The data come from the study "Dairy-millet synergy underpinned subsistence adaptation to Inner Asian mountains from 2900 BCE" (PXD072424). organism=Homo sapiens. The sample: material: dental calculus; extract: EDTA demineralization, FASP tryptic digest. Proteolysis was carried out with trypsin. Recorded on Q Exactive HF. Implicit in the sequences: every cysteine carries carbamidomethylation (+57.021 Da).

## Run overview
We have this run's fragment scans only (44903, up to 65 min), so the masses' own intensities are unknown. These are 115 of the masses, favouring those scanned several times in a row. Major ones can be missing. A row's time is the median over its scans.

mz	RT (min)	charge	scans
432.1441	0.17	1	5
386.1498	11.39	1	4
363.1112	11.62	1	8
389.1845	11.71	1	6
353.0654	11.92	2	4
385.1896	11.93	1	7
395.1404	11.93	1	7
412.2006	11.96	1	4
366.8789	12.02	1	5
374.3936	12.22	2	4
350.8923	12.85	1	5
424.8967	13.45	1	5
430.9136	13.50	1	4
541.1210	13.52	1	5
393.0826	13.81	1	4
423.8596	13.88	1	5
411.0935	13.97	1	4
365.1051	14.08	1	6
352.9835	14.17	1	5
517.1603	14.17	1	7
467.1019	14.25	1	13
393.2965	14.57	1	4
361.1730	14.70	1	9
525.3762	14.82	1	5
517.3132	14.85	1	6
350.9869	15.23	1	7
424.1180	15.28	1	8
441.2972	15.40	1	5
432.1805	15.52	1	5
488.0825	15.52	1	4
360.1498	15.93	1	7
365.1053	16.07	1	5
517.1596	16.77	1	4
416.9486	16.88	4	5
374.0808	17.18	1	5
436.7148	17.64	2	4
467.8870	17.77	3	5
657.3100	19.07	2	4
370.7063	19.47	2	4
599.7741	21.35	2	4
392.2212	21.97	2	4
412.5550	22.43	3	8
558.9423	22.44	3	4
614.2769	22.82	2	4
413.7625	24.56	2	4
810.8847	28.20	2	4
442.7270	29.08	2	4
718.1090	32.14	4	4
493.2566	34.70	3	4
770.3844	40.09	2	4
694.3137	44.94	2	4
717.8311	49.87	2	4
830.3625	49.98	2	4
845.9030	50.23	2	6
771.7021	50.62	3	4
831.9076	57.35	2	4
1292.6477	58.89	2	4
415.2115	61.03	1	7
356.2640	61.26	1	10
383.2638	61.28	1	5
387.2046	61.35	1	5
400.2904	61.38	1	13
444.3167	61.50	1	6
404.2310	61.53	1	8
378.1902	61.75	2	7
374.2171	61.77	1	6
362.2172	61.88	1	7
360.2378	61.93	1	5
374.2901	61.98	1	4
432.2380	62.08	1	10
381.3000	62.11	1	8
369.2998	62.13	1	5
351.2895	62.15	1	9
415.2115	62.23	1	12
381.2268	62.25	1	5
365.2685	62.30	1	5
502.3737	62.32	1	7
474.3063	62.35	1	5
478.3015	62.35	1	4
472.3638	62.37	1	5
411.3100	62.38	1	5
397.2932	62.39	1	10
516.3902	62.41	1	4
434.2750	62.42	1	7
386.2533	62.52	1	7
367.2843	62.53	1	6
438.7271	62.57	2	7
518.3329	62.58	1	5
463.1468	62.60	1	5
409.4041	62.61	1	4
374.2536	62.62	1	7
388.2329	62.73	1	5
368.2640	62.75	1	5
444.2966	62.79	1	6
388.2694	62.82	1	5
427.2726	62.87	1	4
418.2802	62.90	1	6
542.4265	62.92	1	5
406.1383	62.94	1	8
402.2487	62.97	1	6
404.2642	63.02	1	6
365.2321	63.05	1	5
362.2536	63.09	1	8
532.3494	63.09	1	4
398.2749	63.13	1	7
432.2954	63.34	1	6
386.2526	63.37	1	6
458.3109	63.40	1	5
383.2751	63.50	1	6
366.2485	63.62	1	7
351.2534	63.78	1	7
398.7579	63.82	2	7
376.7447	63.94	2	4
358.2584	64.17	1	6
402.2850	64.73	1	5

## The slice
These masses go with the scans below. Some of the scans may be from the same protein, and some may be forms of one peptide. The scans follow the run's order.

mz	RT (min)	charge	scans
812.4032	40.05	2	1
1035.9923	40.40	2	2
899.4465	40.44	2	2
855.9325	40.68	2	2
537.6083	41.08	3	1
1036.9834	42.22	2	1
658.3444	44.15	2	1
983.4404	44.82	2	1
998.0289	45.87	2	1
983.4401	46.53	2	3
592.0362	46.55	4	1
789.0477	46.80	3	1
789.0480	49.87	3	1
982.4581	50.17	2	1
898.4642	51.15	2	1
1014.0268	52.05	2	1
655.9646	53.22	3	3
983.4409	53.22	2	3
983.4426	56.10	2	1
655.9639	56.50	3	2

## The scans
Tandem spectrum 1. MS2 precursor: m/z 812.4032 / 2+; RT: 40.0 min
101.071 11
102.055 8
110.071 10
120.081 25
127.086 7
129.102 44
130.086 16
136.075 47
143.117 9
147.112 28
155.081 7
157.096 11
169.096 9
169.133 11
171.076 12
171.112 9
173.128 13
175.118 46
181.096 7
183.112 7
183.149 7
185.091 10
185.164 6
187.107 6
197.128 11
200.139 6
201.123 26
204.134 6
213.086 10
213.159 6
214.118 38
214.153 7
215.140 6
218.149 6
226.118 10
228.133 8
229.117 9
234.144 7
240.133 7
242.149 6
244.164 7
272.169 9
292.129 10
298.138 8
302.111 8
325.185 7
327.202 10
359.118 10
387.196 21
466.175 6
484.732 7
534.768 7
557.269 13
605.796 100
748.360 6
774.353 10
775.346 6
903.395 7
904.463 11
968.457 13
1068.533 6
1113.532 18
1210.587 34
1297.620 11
Plausible peptides:
  VNLSPPLEQCVPDR, very likely
Source protein: Prothrombin (F2, P00734)
Peak identities:
mz,ion
101.071,imm. Q
102.055,imm. E
175.118,y(1)
214.118,b(2)
327.202,b(3)
387.196,y(3)
557.269,y(9) 2+
605.796,y(10) 2+
774.353,y(6)
903.395,y(7)
1113.532,y(9)
1210.587,y(10)
1297.620,y(11)

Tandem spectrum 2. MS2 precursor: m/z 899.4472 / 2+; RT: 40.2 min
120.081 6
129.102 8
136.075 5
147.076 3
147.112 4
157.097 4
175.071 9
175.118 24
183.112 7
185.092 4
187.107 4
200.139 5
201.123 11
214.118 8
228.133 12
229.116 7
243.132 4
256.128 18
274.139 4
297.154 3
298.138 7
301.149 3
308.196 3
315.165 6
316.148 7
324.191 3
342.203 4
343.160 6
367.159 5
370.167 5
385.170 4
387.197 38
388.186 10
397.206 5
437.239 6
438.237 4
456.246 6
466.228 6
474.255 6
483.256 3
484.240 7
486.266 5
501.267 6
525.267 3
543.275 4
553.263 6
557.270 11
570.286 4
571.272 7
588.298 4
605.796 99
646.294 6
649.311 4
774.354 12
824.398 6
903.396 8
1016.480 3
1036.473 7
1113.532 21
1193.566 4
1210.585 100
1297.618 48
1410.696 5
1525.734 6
Against scan 1, the neutral mass is about 174.09 Da heavier. Shared peaks include that scan's y(3), y(6), y(7), y(9), y(9) 2+, y(10), y(10) 2+ and y(11).
Plausible peptides:
  SSVNLSPPLEQCVPDR, near certain
Source protein: Prothrombin (F2, P00734)
Peak identities:
mz,ion
147.076,a(2)
157.097,internal SP-CO
175.071,b(2)
175.118,y(1)
183.112,internal LS-H2O
185.092,internal SP
187.107,internal SV
200.139,internal NL-CO
201.123,internal LS
214.118,internal VN
228.133,internal NL
243.132,internal LE
256.128,b(3)-H2O
274.139,b(3)
297.154,internal NLS-H2O
301.149,internal SVN
308.196,internal PPL
315.165,internal NLS
370.167,b(4)-H2O
387.197,y(3)
388.186,b(4)
437.239,internal PPLE
483.256,b(5)-H2O
484.240,b(5)-NH3
486.266,y(4)
501.267,b(5)
557.270,y(9) 2+
570.286,b(6)-H2O
571.272,b(6)-NH3
588.298,b(6)
605.796,y(10) 2+
646.294,y(5)
649.311,y(11) 2+
774.354,y(6)
903.396,y(7)
1016.480,y(8)
1113.532,y(9)
1193.566,y(10)-NH3
1210.585,y(10)
1297.618,y(11)
1410.696,y(12)

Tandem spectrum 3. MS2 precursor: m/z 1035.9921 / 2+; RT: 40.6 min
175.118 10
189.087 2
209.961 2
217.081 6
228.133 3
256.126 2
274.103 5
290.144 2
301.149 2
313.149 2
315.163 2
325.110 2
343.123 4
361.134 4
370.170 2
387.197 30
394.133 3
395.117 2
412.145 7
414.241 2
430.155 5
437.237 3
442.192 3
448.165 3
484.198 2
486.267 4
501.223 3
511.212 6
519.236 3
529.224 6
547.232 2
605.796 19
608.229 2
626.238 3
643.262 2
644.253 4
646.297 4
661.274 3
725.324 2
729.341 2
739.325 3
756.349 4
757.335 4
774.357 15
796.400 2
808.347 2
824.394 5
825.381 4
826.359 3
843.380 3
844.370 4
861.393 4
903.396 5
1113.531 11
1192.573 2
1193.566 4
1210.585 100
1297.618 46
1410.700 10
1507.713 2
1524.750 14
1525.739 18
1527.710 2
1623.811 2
Compared with scan 2, this peptide measures about 273.09 Da heavier. The peaks in common include that scan's y(3), y(4), y(5), y(7), y(9), y(10), y(10) 2+ and y(12). Shifted by that mass: scan 2's b(2) to 448.165 (b(5) here), b(3) to 547.232 (b(6) here), b(4) to 661.274 (b(7) here), b(5) to 774.357 (b(8) here), b(6) to 861.393 (b(9) here).
Plausible peptides:
  SEGSSVNLSPPLEQCVPDR, near certain
Source protein: Prothrombin (F2, P00734)
Peak identities:
mz,ion
175.118,y(1)
189.087,a(2)
217.081,b(2)
228.133,internal NL
274.103,b(3)
290.144,y(2)
301.149,internal SVN
315.163,internal NLS
343.123,b(4)-H2O
361.134,b(4)
370.170,y(3)-NH3
387.197,y(3)
430.155,b(5)-H2O
437.237,internal PPLE
448.165,b(5)
486.267,y(4)
519.236,a(6)
529.224,b(6)-H2O
547.232,b(6)
605.796,y(10) 2+
643.262,b(7)-H2O
644.253,b(7)-NH3
646.297,y(5)
661.274,b(7)
725.324,internal PPLEQC
756.349,b(8)-H2O
757.335,b(8)-NH3
774.357,b(8)
843.380,b(9)-H2O
844.370,b(9)-NH3
861.393,b(9)
903.396,y(7)
1113.531,y(9)
1192.573,y(10)-H2O
1193.566,y(10)-NH3
1210.585,y(10)
1297.618,b(13)
1410.700,y(12)
1507.713,y(13)-NH3
1524.750,y(13)
1623.811,y(14)

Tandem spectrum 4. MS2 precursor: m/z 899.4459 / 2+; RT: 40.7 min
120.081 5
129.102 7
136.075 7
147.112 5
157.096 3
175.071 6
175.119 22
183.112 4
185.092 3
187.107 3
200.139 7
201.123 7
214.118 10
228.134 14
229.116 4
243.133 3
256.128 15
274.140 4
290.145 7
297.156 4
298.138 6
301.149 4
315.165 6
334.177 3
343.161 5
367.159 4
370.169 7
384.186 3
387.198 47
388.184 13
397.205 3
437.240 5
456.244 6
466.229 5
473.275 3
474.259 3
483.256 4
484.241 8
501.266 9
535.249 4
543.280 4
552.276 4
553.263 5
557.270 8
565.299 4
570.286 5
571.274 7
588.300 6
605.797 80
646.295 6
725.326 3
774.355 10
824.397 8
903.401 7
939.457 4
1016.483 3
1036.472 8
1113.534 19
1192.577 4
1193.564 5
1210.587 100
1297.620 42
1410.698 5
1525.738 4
Same precursor as scan 2. Recurring here: that scan's y(7), y(8), y(9), y(9) 2+, y(10), y(10) 2+, y(11) and y(12).
Plausible peptides:
  SSVNLSPPLEQCVPDR, near certain
Source protein: Prothrombin (F2, P00734)
Peak identities:
mz,ion
157.096,internal SP-CO
175.071,b(2)
175.119,y(1)
183.112,internal LS-H2O
185.092,internal SP
187.107,internal SV
200.139,internal NL-CO
201.123,internal LS
214.118,internal VN
228.134,internal NL
243.133,internal LE
256.128,b(3)-H2O
274.140,b(3)
290.145,y(2)
297.156,internal NLS-H2O
301.149,internal SVN
315.165,internal NLS
370.169,b(4)-H2O
387.198,y(3)
388.184,b(4)
437.240,internal PPLE
483.256,b(5)-H2O
484.241,b(5)-NH3
501.266,b(5)
557.270,y(9) 2+
565.299,internal PPLEQ
570.286,b(6)-H2O
571.274,b(6)-NH3
588.300,b(6)
605.797,y(10) 2+
646.295,y(5)
725.326,internal PPLEQC
774.355,y(6)
903.401,y(7)
1016.483,y(8)
1113.534,y(9)
1192.577,y(10)-H2O
1193.564,y(10)-NH3
1210.587,y(10)
1297.620,y(11)
1410.698,y(12)

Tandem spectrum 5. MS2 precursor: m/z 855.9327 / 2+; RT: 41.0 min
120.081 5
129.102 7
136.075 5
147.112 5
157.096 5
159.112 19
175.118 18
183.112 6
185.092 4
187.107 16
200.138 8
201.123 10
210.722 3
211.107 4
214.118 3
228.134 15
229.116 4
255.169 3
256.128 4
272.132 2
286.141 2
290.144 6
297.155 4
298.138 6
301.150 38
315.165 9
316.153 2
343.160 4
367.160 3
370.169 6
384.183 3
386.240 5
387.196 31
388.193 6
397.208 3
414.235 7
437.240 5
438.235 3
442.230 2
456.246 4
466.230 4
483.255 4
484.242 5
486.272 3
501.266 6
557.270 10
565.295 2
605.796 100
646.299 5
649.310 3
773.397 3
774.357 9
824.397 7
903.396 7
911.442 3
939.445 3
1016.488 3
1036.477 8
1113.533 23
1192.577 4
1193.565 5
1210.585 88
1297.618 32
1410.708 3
Compared with scan 4, this peptide measures about 87.03 Da lighter. The peaks in common include scan 4's y(7), y(8), y(9), y(9) 2+, y(10), y(10) 2+, y(11) and y(12). Shifted by that mass: that scan's b(3) to 187.107 (b(2) here), b(4) to 301.150 (b(3) here), b(5) to 414.235 (b(4) here), b(6) to 501.266 (b(5) here).
Plausible peptides:
  SVNLSPPLEQCVPDR, near certain
Source protein: Prothrombin (F2, P00734)
Peak identities:
mz,ion
157.096,internal SP-CO
159.112,a(2)
175.118,y(1)
183.112,internal LS-H2O
185.092,internal SP
187.107,b(2)
200.138,internal NL-CO
201.123,internal LS
214.118,internal VN
228.134,internal NL
272.132,y(2)-H2O
290.144,y(2)
297.155,internal NLS-H2O
301.150,b(3)
315.165,internal NLS
370.169,y(3)-NH3
386.240,a(4)
387.196,y(3)
397.208,b(4)-NH3
414.235,b(4)
437.240,internal PPLE
483.255,b(5)-H2O
484.242,b(5)-NH3
501.266,b(5)
557.270,y(9) 2+
565.295,internal PPLEQ
605.796,y(10) 2+
646.299,y(5)
649.310,y(11) 2+
774.357,y(6)
903.396,y(7)
1016.488,y(8)
1113.533,y(9)
1192.577,y(10)-H2O
1193.565,y(10)-NH3
1210.585,y(10)
1297.618,y(11)
1410.708,y(12)

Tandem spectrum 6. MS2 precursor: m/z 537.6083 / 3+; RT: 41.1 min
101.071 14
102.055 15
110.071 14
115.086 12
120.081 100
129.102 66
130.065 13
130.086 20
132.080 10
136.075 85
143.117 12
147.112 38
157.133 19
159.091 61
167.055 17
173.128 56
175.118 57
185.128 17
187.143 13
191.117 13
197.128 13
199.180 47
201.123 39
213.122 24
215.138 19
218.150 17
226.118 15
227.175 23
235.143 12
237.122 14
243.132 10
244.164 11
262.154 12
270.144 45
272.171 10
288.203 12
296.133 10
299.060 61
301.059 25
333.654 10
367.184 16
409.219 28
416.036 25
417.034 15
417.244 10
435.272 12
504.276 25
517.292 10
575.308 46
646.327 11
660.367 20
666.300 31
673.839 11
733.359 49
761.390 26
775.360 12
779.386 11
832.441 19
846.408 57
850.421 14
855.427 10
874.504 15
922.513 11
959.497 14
Plausible peptides:
  THGLPCLAWASAQAK, near certain
Source protein: Prothrombin (F2, P00734)
Peak identities:
mz,ion
101.071,imm. Q
110.071,imm. H
129.102,y(1)-H2O
130.086,y(1)-NH3
147.112,y(1)
159.091,imm. W
201.123,y(2)-NH3
218.150,y(2)
296.133,b(3)
333.654,b(6) 2+
409.219,b(4)
417.244,y(4)
504.276,y(5)
575.308,y(6)
666.300,b(6)
761.390,y(7)
779.386,b(7)
850.421,b(8)

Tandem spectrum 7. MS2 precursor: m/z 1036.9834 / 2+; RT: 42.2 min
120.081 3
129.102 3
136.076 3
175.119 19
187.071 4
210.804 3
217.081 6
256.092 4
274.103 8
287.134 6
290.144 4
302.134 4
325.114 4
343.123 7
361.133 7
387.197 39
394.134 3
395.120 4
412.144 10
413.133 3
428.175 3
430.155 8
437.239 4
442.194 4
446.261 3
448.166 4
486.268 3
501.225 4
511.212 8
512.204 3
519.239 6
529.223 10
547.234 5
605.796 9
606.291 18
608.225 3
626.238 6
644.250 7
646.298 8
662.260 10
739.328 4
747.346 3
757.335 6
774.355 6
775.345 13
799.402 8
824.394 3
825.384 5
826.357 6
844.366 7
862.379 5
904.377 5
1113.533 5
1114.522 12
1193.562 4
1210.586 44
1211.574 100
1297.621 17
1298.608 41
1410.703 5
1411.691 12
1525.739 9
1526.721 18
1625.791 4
Plausible peptides:
  SEGSSVN(+0.98)LSPPLEQCVPDR picked at isotope +1, very likely
Source protein: Prothrombin (F2, P00734)
Peak identities:
mz,ion
175.119,y(1)
187.071,internal EG
217.081,b(2)
256.092,b(3)-H2O
274.103,b(3)
290.144,y(2)
302.134,internal SVN(+0.98)
343.123,b(4)-H2O
361.133,b(4)
387.197,y(3)
430.155,b(5)-H2O
437.239,internal PPLE
448.166,b(5)
486.268,y(4)
519.239,a(6)
529.223,b(6)-H2O
547.234,b(6)
605.796,y(10) 2+
644.250,b(7)-H2O
646.298,y(5)
662.260,b(7)
747.346,a(8)
757.335,b(8)-H2O
774.355,y(6)
775.345,b(8)
844.366,b(9)-H2O
862.379,b(9)
1113.533,y(9)
1193.562,y(10)-NH3
1210.586,y(10)
1297.621,y(11)
1298.608,b(13)
1410.703,y(12)
1525.739,y(13)

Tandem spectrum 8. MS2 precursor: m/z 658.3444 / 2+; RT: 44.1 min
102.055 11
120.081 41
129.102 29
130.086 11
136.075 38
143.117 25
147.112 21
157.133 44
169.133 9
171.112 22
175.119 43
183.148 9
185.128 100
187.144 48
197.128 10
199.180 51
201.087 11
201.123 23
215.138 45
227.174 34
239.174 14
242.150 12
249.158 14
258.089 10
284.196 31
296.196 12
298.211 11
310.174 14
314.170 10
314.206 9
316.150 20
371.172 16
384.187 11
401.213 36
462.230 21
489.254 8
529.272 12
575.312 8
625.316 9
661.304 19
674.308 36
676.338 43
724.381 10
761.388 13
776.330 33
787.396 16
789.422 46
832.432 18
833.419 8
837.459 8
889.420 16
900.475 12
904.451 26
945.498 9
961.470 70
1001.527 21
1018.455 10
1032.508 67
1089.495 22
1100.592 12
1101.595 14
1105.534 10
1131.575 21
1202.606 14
Compared with scan 6, the neutral mass is about 295.13 Da lighter. Recurring here: scan 6's y(1), y(6) and y(7). Shifted by that mass: that scan's b(6) to 371.172 (b(3) here).
Plausible peptides:
  LPCLAWASAQAK, very likely
Source protein: Prothrombin (F2, P00734)
Peak identities:
mz,ion
129.102,y(1)-H2O
130.086,y(1)-NH3
147.112,y(1)
183.148,a(2)
201.123,y(2)-NH3
371.172,b(3)
575.312,y(6)
761.388,y(7)
832.432,y(8)
945.498,y(9)
1105.534,y(10)
1202.606,y(11)

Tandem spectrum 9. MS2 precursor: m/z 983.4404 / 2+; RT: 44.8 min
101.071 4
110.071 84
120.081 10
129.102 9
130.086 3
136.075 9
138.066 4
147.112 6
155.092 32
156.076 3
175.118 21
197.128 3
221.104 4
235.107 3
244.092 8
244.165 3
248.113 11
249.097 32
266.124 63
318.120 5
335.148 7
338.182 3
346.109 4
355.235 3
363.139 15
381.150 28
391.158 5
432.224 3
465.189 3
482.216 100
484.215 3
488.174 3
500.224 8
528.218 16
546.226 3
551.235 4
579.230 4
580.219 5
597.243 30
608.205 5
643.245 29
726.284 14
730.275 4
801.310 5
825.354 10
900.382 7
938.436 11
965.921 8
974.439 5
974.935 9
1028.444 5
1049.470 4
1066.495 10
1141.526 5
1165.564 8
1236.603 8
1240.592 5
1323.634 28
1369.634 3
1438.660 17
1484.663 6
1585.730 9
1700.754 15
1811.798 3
Plausible peptides:
  HQDFN(+0.98)SAVQLVEN(+0.98)FCR, near certain
Source protein: Prothrombin (F2, P00734)
Peak identities:
mz,ion
101.071,imm. Q
110.071,imm. H
120.081,imm. F
175.118,y(1)
244.092,internal QD
248.113,b(2)-H2O
249.097,b(2)-NH3
266.124,b(2)
318.120,y(2)-NH3
335.148,y(2)
363.139,b(3)-H2O
381.150,b(3)
391.158,internal QDF
465.189,y(3)-NH3
482.216,y(3)
500.224,a(4)
528.218,b(4)
579.230,y(4)-H2O
580.219,y(4)-NH3
597.243,y(4)
643.245,b(5)
726.284,y(5)
730.275,b(6)
801.310,b(7)
825.354,y(6)
900.382,b(8)
938.436,y(7)
974.439,precursor-H2O 2+
974.935,precursor-H2O 2+ 13C
1028.444,b(9)
1049.470,y(8)-NH3
1066.495,y(8)
1141.526,b(10)
1165.564,y(9)
1236.603,y(10)
1240.592,b(11)
1323.634,y(11)
1369.634,b(12)
1438.660,y(12)
1484.663,b(13)
1585.730,y(13)
1700.754,y(14)
1811.798,y(15)-NH3

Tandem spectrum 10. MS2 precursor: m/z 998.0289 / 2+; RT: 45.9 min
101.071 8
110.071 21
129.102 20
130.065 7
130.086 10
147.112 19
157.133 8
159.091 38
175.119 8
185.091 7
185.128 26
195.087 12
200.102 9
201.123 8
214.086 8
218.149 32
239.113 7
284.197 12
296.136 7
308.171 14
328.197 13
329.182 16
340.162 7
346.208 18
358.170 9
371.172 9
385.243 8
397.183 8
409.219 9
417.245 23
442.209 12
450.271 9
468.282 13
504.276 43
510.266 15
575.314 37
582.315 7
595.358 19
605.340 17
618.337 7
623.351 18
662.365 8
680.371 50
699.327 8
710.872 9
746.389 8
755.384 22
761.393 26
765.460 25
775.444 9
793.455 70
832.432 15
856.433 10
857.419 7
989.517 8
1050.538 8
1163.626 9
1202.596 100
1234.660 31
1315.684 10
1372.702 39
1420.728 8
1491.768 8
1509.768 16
Relative to scan 6, the neutral mass is about 384.24 Da heavier. Recurring here: scan 6's y(1), y(2), y(4), y(5), y(6) and y(7). Moved by the same mass: that scan's b(3) to 680.371 (b(7) here), b(4) to 793.455 (b(8) here), b(6) to 1050.538 (b(10) here), b(7) to 1163.626 (b(11) here), b(8) to 1234.660 (b(12) here).
Plausible peptides:
  LAVTTHGLPCLAWASAQAK, near certain
Source protein: Prothrombin (F2, P00734)
Peak identities:
mz,ion
101.071,imm. Q
110.071,imm. H
129.102,y(1)-H2O
130.086,y(1)-NH3
147.112,y(1)
157.133,a(2)
159.091,imm. W
185.128,b(2)
195.087,internal HG
200.102,internal AQ
201.123,y(2)-NH3
218.149,y(2)
239.113,internal TH
284.197,b(3)
296.136,internal THG
308.171,internal HGL
328.197,y(3)-H2O
329.182,y(3)-NH3
340.162,internal TTH
346.208,y(3)
358.170,internal ASAQ
371.172,internal LPC
385.243,b(4)
397.183,internal TTHG
409.219,internal THGL
417.245,y(4)
442.209,internal PCLA
468.282,b(5)-H2O
504.276,y(5)
575.314,y(6)
582.315,b(11) 2+
595.358,a(6)
605.340,b(6)-H2O
623.351,b(6)
662.365,b(7)-H2O
680.371,b(7)
699.327,internal PCLAWA
710.872,b(13) 2+
746.389,b(14) 2+
755.384,y(14) 2+
761.393,y(7)
765.460,a(8)
775.444,b(8)-H2O
793.455,b(8)
832.432,y(8)
856.433,y(16) 2+
989.517,precursor-NH3 2+
1050.538,b(10)
1163.626,b(11)
1202.596,y(11)
1234.660,b(12)
1315.684,y(12)
1372.702,y(13)
1420.728,b(13)
1491.768,b(14)
1509.768,y(14)

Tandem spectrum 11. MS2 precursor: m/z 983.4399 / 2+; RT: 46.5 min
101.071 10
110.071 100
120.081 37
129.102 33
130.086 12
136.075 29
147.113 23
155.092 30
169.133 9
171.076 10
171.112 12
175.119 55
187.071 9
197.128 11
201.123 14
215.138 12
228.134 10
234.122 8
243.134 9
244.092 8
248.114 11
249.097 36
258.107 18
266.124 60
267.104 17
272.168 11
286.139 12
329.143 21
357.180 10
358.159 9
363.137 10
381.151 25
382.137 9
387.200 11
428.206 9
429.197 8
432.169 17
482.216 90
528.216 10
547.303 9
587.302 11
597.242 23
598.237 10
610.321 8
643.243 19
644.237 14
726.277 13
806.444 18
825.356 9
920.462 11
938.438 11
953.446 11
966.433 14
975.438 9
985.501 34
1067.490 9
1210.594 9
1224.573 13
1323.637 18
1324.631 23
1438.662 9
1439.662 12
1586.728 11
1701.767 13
Same precursor as scan 9, but 2 min later. The peaks in common include scan 9's y(1), y(3), y(4), y(5), y(6), y(7), y(11) and y(12).
Plausible peptides:
  HQDFN(+0.98)SAVQLVEN(+0.98)FCR, likely
  HQDFNSAVQ(+0.98)LVEN(+0.98)FCR, long shot
Positional isomers that this scan does not fully resolve.
Source protein: Prothrombin (F2, P00734)
Peak identities for the leading candidate:
mz,ion
101.071,imm. Q
110.071,imm. H
120.081,imm. F
171.112,internal AV
175.119,y(1)
228.134,internal VQ
244.092,internal QD
248.114,b(2)-H2O
249.097,b(2)-NH3
266.124,b(2)
363.137,b(3)-H2O
381.151,b(3)
482.216,y(3)
528.216,b(4)
597.242,y(4)
643.243,b(5)
726.277,y(5)
825.356,y(6)
938.438,y(7)
1323.637,y(11)
1324.631,y(11) 13C
1438.662,y(12)
1439.662,y(12) 13C

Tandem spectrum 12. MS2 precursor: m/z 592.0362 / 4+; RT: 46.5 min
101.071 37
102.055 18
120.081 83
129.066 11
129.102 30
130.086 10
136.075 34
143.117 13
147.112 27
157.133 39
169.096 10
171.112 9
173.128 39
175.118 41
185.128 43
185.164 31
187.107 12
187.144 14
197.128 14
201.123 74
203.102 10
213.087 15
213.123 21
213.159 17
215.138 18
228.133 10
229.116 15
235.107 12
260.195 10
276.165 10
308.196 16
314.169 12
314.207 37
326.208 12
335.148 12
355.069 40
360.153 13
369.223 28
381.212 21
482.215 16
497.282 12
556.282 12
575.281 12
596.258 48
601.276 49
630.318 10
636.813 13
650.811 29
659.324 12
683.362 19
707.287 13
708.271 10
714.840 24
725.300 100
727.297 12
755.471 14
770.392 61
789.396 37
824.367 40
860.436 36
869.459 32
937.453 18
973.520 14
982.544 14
Compared with scan 9, this peptide measures about 399.25 Da heavier. Shared peaks include that scan's y(1), y(2) and y(3).
Plausible peptides:
  ALSKHQ(+0.98)DFN(+0.98)SAVQLVENFCR, very likely
Source protein: Prothrombin (F2, P00734)
Peak identities:
mz,ion
101.071,imm. Q
102.055,imm. E
120.081,imm. F
157.133,a(2)
175.118,y(1)
185.128,b(2)
335.148,y(2)
482.215,y(3)
596.258,y(4)
601.276,b(11) 2+
650.811,b(12) 2+
707.287,y(5)-H2O
708.271,y(5)-NH3
714.840,b(13) 2+
725.300,y(5)
824.367,y(6)
937.453,y(7)

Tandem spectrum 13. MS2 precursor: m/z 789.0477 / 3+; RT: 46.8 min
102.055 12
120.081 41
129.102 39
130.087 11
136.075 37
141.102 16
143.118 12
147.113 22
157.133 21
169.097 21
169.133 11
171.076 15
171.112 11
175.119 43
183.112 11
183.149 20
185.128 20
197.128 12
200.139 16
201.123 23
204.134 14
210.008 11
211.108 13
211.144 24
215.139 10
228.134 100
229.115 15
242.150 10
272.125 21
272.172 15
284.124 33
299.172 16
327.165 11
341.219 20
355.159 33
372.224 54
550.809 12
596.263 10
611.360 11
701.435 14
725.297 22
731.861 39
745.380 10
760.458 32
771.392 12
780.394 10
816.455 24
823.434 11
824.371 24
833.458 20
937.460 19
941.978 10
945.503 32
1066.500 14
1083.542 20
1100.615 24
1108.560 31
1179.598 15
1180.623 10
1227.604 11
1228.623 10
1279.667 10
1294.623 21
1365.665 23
Same neutral mass as scan 12, at another charge and at about the same time. A modification may sit on another residue here, which would move the fragments between the two sites. Shared peaks include that scan's b(2), y(1), y(4), y(5), y(6) and y(7).
Plausible peptides:
  ALSKHQDFN(+0.98)SAVQ(+0.98)LVENFCR, likely
Source protein: Prothrombin (F2, P00734), if the peptide is right
Peak identities:
mz,ion
102.055,imm. E
120.081,imm. F
157.133,a(2)
175.119,y(1)
185.128,b(2)
596.263,y(4)
725.297,y(5)
771.392,b(14) 2+
780.394,b(7)
824.371,y(6)
937.460,y(7)
1066.500,y(8)

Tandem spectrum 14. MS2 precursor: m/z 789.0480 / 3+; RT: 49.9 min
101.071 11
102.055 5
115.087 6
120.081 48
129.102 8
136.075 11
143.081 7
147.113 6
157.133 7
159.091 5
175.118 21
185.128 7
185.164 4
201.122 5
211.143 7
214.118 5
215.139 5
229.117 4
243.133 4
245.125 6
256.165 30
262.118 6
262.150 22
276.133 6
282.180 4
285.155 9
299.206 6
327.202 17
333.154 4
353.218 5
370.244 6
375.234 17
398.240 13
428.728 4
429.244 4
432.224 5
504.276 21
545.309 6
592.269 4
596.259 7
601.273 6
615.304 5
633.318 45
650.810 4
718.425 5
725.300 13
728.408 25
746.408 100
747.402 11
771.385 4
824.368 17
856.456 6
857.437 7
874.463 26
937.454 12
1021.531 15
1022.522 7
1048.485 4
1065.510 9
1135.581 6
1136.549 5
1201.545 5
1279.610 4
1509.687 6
The same neutral mass as scan 12, at another charge, but 3 min later. The peaks in common include that scan's b(2), b(11) 2+, b(12) 2+, y(1), y(4), y(5), y(6) and y(7).
Plausible peptides:
  ALSKHQ(+0.98)DFN(+0.98)SAVQLVENFCR, likely
Source protein: Prothrombin (F2, P00734), if the peptide is right
Peak identities:
mz,ion
101.071,imm. Q
102.055,imm. E
120.081,imm. F
157.133,a(2)
175.118,y(1)
185.128,b(2)
592.269,b(11)-H2O 2+
596.259,y(4)
601.273,b(11) 2+
650.810,b(12) 2+
725.300,y(5)
771.385,b(14) 2+
824.368,y(6)
937.454,y(7)
1048.485,y(8)-NH3
1065.510,y(8)
1201.545,b(11)

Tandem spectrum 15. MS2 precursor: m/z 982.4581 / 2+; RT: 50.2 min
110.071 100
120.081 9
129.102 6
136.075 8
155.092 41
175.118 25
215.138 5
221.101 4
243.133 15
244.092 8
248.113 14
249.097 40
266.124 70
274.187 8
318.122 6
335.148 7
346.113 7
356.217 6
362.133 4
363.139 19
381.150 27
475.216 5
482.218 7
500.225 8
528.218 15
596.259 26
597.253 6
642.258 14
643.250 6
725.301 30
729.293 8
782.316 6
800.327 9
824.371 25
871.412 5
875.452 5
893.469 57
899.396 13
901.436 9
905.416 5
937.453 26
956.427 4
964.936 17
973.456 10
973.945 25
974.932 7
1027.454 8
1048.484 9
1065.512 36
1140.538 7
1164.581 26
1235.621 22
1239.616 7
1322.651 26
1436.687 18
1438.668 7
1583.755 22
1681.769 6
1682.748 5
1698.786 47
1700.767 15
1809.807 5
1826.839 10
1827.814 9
Against scan 9, the neutral mass is about 1.96 Da lighter. Shared peaks include scan 9's b(2), b(3), b(4), y(1), y(2) and y(3). Shifted by that mass: that scan's y(12) to 1436.687, y(13) to 1583.755, y(14) to 1698.786.
Plausible peptides:
  HQDFNSAVQLVENFCR, near certain
Source protein: Prothrombin (F2, P00734)
Peak identities:
mz,ion
110.071,imm. H
120.081,imm. F
175.118,y(1)
244.092,internal QD
248.113,b(2)-H2O
249.097,b(2)-NH3
266.124,b(2)
318.122,y(2)-NH3
335.148,y(2)
363.139,b(3)-H2O
381.150,b(3)
482.218,y(3)
500.225,a(4)
528.218,b(4)
596.259,y(4)
642.258,b(5)
725.301,y(5)
729.293,b(6)
782.316,b(7)-H2O
800.327,b(7)
824.371,y(6)
899.396,b(8)
905.416,y(15)-NH3 2+
937.453,y(7)
973.456,precursor-H2O 2+
973.945,precursor-NH3 2+
1027.454,b(9)
1048.484,y(8)-NH3
1065.512,y(8)
1140.538,b(10)
1164.581,y(9)
1235.621,y(10)
1239.616,b(11)
1322.651,y(11)
1436.687,y(12)
1583.755,y(13)
1681.769,y(14)-NH3
1698.786,y(14)
1809.807,y(15)-NH3
1826.839,y(15)

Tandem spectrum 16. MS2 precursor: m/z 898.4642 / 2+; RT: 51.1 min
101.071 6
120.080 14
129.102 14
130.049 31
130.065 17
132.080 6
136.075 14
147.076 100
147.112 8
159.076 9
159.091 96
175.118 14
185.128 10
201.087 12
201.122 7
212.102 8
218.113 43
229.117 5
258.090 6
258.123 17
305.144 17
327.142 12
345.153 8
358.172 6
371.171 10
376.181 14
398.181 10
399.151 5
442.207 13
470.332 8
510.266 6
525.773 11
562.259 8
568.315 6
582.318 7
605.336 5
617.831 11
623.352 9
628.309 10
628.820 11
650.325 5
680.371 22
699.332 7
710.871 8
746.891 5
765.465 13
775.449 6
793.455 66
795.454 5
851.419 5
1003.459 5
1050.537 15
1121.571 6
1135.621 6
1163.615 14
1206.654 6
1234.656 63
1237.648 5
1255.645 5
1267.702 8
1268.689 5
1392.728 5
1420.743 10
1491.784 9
Compared with scan 10, this peptide measures about 199.13 Da lighter. The peaks in common include that scan's b(8), b(10), b(11), b(11) 2+, b(12), b(13), b(13) 2+ and b(14). Moved by the same mass: that scan's y(3) to 147.076 (y(1) here), y(4) to 218.113 (y(2) here), y(5) to 305.144 (y(3) here), y(6) to 376.181 (y(4) here), y(7) to 562.259 (y(5) here).
Plausible peptides:
  LAVTTHGLPCLAWASAQ, near certain
Source protein: Prothrombin (F2, P00734)
Peak identities:
mz,ion
101.071,imm. Q
130.049,y(1)-NH3
147.076,y(1)
159.076,internal AS
159.091,imm. W
185.128,b(2)
201.087,y(2)-NH3
201.122,internal VT
218.113,y(2)
258.090,internal PC
258.123,internal AW
305.144,y(3)
327.142,internal WAS-H2O
345.153,internal WAS
358.172,y(4)-H2O
371.171,internal LPC
376.181,y(4)
525.773,b(10) 2+
562.259,y(5)
582.318,b(11) 2+
605.336,b(6)-H2O
617.831,b(12) 2+
623.352,b(6)
680.371,b(7)
710.871,b(13) 2+
765.465,a(8)
775.449,b(8)-H2O
793.455,b(8)
1003.459,y(9)
1050.537,b(10)
1135.621,a(11)
1163.615,b(11)
1234.656,b(12)
1420.743,b(13)
1491.784,b(14)

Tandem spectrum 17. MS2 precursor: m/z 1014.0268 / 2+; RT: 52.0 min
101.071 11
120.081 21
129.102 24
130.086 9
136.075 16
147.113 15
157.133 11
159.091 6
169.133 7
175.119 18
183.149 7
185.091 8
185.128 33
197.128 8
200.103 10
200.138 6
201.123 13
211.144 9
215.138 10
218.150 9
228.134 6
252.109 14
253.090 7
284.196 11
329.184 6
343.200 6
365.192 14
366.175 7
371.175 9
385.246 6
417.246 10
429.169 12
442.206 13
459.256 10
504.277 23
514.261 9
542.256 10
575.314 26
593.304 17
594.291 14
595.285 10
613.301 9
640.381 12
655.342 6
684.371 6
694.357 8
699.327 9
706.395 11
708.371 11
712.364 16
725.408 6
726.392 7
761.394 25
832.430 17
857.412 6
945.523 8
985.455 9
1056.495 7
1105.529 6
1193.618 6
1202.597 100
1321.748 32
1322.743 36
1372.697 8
Plausible peptides: unassigned

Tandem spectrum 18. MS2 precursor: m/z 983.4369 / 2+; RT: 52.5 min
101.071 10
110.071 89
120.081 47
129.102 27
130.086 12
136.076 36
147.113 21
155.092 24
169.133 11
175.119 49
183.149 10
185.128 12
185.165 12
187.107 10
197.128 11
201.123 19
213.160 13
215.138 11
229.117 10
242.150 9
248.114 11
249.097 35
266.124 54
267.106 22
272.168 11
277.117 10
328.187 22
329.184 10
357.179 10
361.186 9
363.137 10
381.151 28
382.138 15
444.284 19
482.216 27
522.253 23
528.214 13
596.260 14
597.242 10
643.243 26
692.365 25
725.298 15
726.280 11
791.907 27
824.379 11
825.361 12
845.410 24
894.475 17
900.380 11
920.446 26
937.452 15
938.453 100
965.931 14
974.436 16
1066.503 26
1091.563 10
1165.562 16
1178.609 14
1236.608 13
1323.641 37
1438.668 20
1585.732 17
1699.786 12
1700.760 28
The same precursor as scan 9, but 8 min later. A modification may sit on another residue here, which would move the fragments between the two sites. Shared peaks include that scan's y(3), y(8), y(9), y(10), y(11), y(12), y(13) and y(14).
Plausible peptides:
  HQDFN(+0.98)SAVQ(+0.98)LVENFCR, very likely
  HQDFN(+0.98)SAVQLVEN(+0.98)FCR, long shot
Positional isomers that this scan does not fully resolve.
Source protein: Prothrombin (F2, P00734)
Peak identities for the leading candidate:
mz,ion
101.071,imm. Q
110.071,imm. H
120.081,imm. F
175.119,y(1)
185.165,internal LV-CO
201.123,internal VQ(+0.98)-CO
213.160,internal LV
229.117,internal VQ(+0.98)
248.114,b(2)-H2O
249.097,b(2)-NH3
266.124,b(2)
363.137,b(3)-H2O
381.151,b(3)
482.216,y(3)
528.214,b(4)
596.260,y(4)
643.243,b(5)
725.298,y(5)
824.379,y(6)
900.380,b(8)
937.452,y(7)
974.436,precursor-H2O 2+
1066.503,y(8)
1165.562,y(9)
1236.608,y(10)
1323.641,y(11)
1438.668,y(12)
1585.732,y(13)
1700.760,y(14)

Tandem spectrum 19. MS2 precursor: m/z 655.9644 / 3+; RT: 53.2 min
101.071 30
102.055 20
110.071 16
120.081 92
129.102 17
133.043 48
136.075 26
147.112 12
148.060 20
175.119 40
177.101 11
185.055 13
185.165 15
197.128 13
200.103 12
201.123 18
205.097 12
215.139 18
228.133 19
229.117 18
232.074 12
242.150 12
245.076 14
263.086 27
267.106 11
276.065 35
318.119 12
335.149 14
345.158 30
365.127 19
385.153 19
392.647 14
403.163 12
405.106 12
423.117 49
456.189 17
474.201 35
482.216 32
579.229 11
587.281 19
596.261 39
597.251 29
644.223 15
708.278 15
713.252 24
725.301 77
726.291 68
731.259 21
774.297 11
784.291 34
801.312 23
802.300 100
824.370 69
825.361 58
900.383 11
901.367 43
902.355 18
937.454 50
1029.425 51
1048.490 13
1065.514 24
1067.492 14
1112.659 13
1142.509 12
Same neutral mass as scan 9, at another charge, but 8 min later. A modification may sit on another residue here, which would move the fragments between the two sites. Recurring here: that scan's y(1), y(2) and y(3).
Plausible peptides:
  HQ(+0.98)DFN(+0.98)SAVQLVENFCR, near certain
Source protein: Prothrombin (F2, P00734)
Peak identities:
mz,ion
101.071,imm. Q
102.055,imm. E
110.071,imm. H
120.081,imm. F
133.043,imm. C(cam)
175.119,y(1)
201.123,internal VE-CO
228.133,internal VQ
229.117,internal VE
242.150,internal QL
245.076,internal Q(+0.98)D
267.106,b(2)
318.119,y(2)-NH3
335.149,y(2)
392.647,b(7)-H2O 2+
482.216,y(3)
579.229,y(4)-NH3
596.261,y(4)
644.223,b(5)
708.278,y(5)-NH3
713.252,b(6)-H2O
725.301,y(5)
731.259,b(6)
784.291,b(7)-H2O
802.300,b(7)
824.370,y(6)
901.367,b(8)
937.454,y(7)
1029.425,b(9)
1048.490,y(8)-NH3
1065.514,y(8)
1142.509,b(10)

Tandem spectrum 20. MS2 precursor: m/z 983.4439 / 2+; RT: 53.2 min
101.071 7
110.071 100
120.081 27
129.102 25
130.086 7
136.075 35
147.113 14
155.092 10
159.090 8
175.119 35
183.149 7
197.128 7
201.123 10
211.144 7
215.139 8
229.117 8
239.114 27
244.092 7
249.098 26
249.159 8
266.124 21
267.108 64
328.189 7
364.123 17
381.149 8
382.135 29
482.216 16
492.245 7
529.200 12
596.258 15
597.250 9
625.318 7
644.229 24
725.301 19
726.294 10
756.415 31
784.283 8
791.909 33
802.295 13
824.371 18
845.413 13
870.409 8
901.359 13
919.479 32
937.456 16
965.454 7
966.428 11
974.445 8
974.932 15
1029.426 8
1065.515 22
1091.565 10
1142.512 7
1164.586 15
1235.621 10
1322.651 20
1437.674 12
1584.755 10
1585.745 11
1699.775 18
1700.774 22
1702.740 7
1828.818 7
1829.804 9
Same neutral mass as scan 19, in a different charge state and at about the same time. The peaks in common include scan 19's b(10), y(1), y(3), y(4), y(5), y(6), y(7) and y(8).
Plausible peptides:
  HQ(+0.98)DFN(+0.98)SAVQLVENFCR, near certain
Source protein: Prothrombin (F2, P00734)
Peak identities:
mz,ion
101.071,imm. Q
110.071,imm. H
120.081,imm. F
175.119,y(1)
201.123,internal VE-CO
229.117,internal VE
239.114,a(2)
244.092,internal EN
249.098,b(2)-H2O
267.108,b(2)
364.123,b(3)-H2O
382.135,b(3)
482.216,y(3)
529.200,b(4)
596.258,y(4)
644.229,b(5)
725.301,y(5)
784.283,b(7)-H2O
802.295,b(7)
824.371,y(6)
901.359,b(8)
937.456,y(7)
974.445,precursor-H2O 2+
974.932,precursor-NH3 2+
1029.426,b(9)
1065.515,y(8)
1142.512,b(10)
1164.586,y(9)
1235.621,y(10)
1322.651,y(11)
1437.674,y(12)
1584.755,y(13)
1585.745,y(13) 13C
1699.775,y(14)
1700.774,y(14) 13C
1828.818,y(15)

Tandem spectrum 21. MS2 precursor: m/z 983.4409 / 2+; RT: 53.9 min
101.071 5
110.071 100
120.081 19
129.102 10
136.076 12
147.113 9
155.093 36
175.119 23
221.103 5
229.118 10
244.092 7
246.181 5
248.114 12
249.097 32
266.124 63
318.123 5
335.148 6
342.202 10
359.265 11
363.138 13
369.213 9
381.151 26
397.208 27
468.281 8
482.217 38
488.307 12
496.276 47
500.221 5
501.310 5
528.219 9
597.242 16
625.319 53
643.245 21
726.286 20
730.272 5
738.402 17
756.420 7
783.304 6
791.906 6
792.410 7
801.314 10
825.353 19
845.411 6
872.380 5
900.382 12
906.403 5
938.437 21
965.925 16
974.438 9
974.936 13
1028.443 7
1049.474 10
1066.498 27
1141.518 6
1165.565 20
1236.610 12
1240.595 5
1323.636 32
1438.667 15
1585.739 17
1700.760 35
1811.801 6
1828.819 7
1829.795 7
Same precursor as scan 9, but 9 min later. Recurring here: that scan's y(7), y(8), y(9), y(10), y(11), y(12), y(13) and y(14).
Plausible peptides:
  HQDFN(+0.98)SAVQLVEN(+0.98)FCR, near certain
Source protein: Prothrombin (F2, P00734)
Peak identities:
mz,ion
101.071,imm. Q
110.071,imm. H
120.081,imm. F
175.119,y(1)
229.118,internal VE
244.092,internal QD
248.114,b(2)-H2O
249.097,b(2)-NH3
266.124,b(2)
318.123,y(2)-NH3
335.148,y(2)
342.202,internal LVE
363.138,b(3)-H2O
381.151,b(3)
482.217,y(3)
500.221,a(4)
528.219,b(4)
597.242,y(4)
643.245,b(5)
726.286,y(5)
730.272,b(6)
783.304,b(7)-H2O
801.314,b(7)
825.353,y(6)
900.382,b(8)
906.403,y(15)-NH3 2+
938.437,y(7)
974.438,precursor-H2O 2+
974.936,precursor-NH3 2+
1028.443,b(9)
1049.474,y(8)-NH3
1066.498,y(8)
1141.518,b(10)
1165.565,y(9)
1236.610,y(10)
1240.595,b(11)
1323.636,y(11)
1438.667,y(12)
1585.739,y(13)
1700.760,y(14)
1811.801,y(15)-NH3
1828.819,y(15)

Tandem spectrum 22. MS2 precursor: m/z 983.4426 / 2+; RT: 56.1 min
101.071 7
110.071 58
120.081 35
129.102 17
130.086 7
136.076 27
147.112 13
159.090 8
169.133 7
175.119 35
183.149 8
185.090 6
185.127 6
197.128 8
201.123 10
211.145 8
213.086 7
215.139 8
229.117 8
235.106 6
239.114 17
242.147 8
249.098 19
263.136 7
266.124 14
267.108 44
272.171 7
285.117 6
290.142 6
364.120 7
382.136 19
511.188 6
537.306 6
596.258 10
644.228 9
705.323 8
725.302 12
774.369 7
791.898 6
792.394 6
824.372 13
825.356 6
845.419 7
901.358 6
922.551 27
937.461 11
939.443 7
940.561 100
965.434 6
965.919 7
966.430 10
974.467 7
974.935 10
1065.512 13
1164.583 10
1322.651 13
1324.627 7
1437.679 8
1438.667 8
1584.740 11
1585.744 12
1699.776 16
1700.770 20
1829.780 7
Same neutral mass as scan 19, in a different charge state, but 3 min later. Recurring here: that scan's b(2), b(5), y(1), y(4), y(5), y(6), y(7) and y(8).
Plausible peptides:
  HQ(+0.98)DFN(+0.98)SAVQLVENFCR, very likely
Source protein: Prothrombin (F2, P00734)
Peak identities:
mz,ion
101.071,imm. Q
110.071,imm. H
120.081,imm. F
175.119,y(1)
201.123,internal VE-CO
229.117,internal VE
239.114,a(2)
242.147,internal QL
249.098,b(2)-H2O
267.108,b(2)
382.136,b(3)
511.188,b(4)-H2O
596.258,y(4)
644.228,b(5)
725.302,y(5)
824.372,y(6)
937.461,y(7)
974.935,precursor-NH3 2+
1065.512,y(8)
1164.583,y(9)
1322.651,y(11)
1437.679,y(12)
1584.740,y(13)
1585.744,y(13) 13C
1699.776,y(14)
1700.770,y(14) 13C

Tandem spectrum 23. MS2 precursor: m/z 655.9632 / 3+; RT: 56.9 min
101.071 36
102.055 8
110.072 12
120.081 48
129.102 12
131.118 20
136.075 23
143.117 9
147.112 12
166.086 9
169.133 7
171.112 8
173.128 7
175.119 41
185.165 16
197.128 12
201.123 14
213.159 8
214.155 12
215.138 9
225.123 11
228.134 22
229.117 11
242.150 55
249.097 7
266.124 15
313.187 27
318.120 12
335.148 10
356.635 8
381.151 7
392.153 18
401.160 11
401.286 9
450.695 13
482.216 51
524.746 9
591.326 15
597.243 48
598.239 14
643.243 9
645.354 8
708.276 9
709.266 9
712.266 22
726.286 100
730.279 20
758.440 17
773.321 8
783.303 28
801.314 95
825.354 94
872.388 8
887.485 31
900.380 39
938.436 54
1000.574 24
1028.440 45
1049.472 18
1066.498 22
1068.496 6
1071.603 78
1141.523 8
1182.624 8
Same neutral mass as scan 21, in a different charge state, but 3 min later. Shared peaks include scan 21's y(1), y(2), y(3), y(4), y(5), y(6), y(7) and y(8).
Plausible peptides:
  HQDFN(+0.98)SAVQLVEN(+0.98)FCR, very likely
Source protein: Prothrombin (F2, P00734)
Peak identities:
mz,ion
101.071,imm. Q
102.055,imm. E
110.072,imm. H
120.081,imm. F
143.117,internal AV-CO
171.112,internal AV
175.119,y(1)
185.165,internal LV-CO
201.123,internal VE-CO
213.159,internal LV
214.155,internal QL-CO
228.134,internal VQ
229.117,internal VE
242.150,internal QL
249.097,b(2)-NH3
266.124,b(2)
318.120,y(2)-NH3
335.148,y(2)
356.635,b(6)-H2O 2+
381.151,b(3)
392.153,b(7)-H2O 2+
401.160,b(7) 2+
450.695,b(8) 2+
482.216,y(3)
524.746,y(8)-H2O 2+
597.243,y(4)
643.243,b(5)
708.276,y(5)-H2O
712.266,b(6)-H2O
726.286,y(5)
730.279,b(6)
773.321,a(7)
783.303,b(7)-H2O
801.314,b(7)
825.354,y(6)
872.388,a(8)
900.380,b(8)
938.436,y(7)
1028.440,b(9)
1049.472,y(8)-NH3
1066.498,y(8)
1141.523,b(10)

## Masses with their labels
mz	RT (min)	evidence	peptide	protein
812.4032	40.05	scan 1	VNLSPPLEQCVPDR	F2
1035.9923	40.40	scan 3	SEGSSVNLSPPLEQCVPDR	F2
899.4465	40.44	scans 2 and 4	SSVNLSPPLEQCVPDR	F2
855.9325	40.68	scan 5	SVNLSPPLEQCVPDR	F2
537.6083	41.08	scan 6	THGLPCLAWASAQAK	F2
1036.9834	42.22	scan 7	SEGSSVN(+0.98)LSPPLEQCVPDR picked at isotope +1	F2
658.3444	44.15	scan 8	LPCLAWASAQAK	F2
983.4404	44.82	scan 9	HQDFN(+0.98)SAVQLVEN(+0.98)FCR	F2
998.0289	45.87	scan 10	LAVTTHGLPCLAWASAQAK	F2
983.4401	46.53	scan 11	HQDFN(+0.98)SAVQLVEN(+0.98)FCR (site uncertain)	F2
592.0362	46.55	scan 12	ALSKHQ(+0.98)DFN(+0.98)SAVQLVENFCR	F2
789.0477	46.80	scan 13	ALSKHQDFN(+0.98)SAVQ(+0.98)LVENFCR (uncertain)	F2, if the peptide is right
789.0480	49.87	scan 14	ALSKHQ(+0.98)DFN(+0.98)SAVQLVENFCR (uncertain)	F2, if the peptide is right
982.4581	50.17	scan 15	HQDFNSAVQLVENFCR	F2
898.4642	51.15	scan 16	LAVTTHGLPCLAWASAQ	F2
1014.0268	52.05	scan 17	unassigned	-
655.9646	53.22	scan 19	HQ(+0.98)DFN(+0.98)SAVQLVENFCR	F2
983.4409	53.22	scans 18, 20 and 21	HQDFN(+0.98)SAVQLVEN(+0.98)FCR	F2
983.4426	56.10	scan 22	HQ(+0.98)DFN(+0.98)SAVQLVENFCR	F2
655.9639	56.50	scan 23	HQDFN(+0.98)SAVQLVEN(+0.98)FCR	F2

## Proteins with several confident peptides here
- Scans 1, 2, 3, 4, 5, 6, 7, 8, 9, 10, 11, 12, 15, 16, 18, 19, 20, 21, 22 and 23: 10 peptides of Prothrombin (F2, P00734). These scans cover residues 199-217 and 225-263 of its 622 residues. Scans 13 and 14 may belong here too.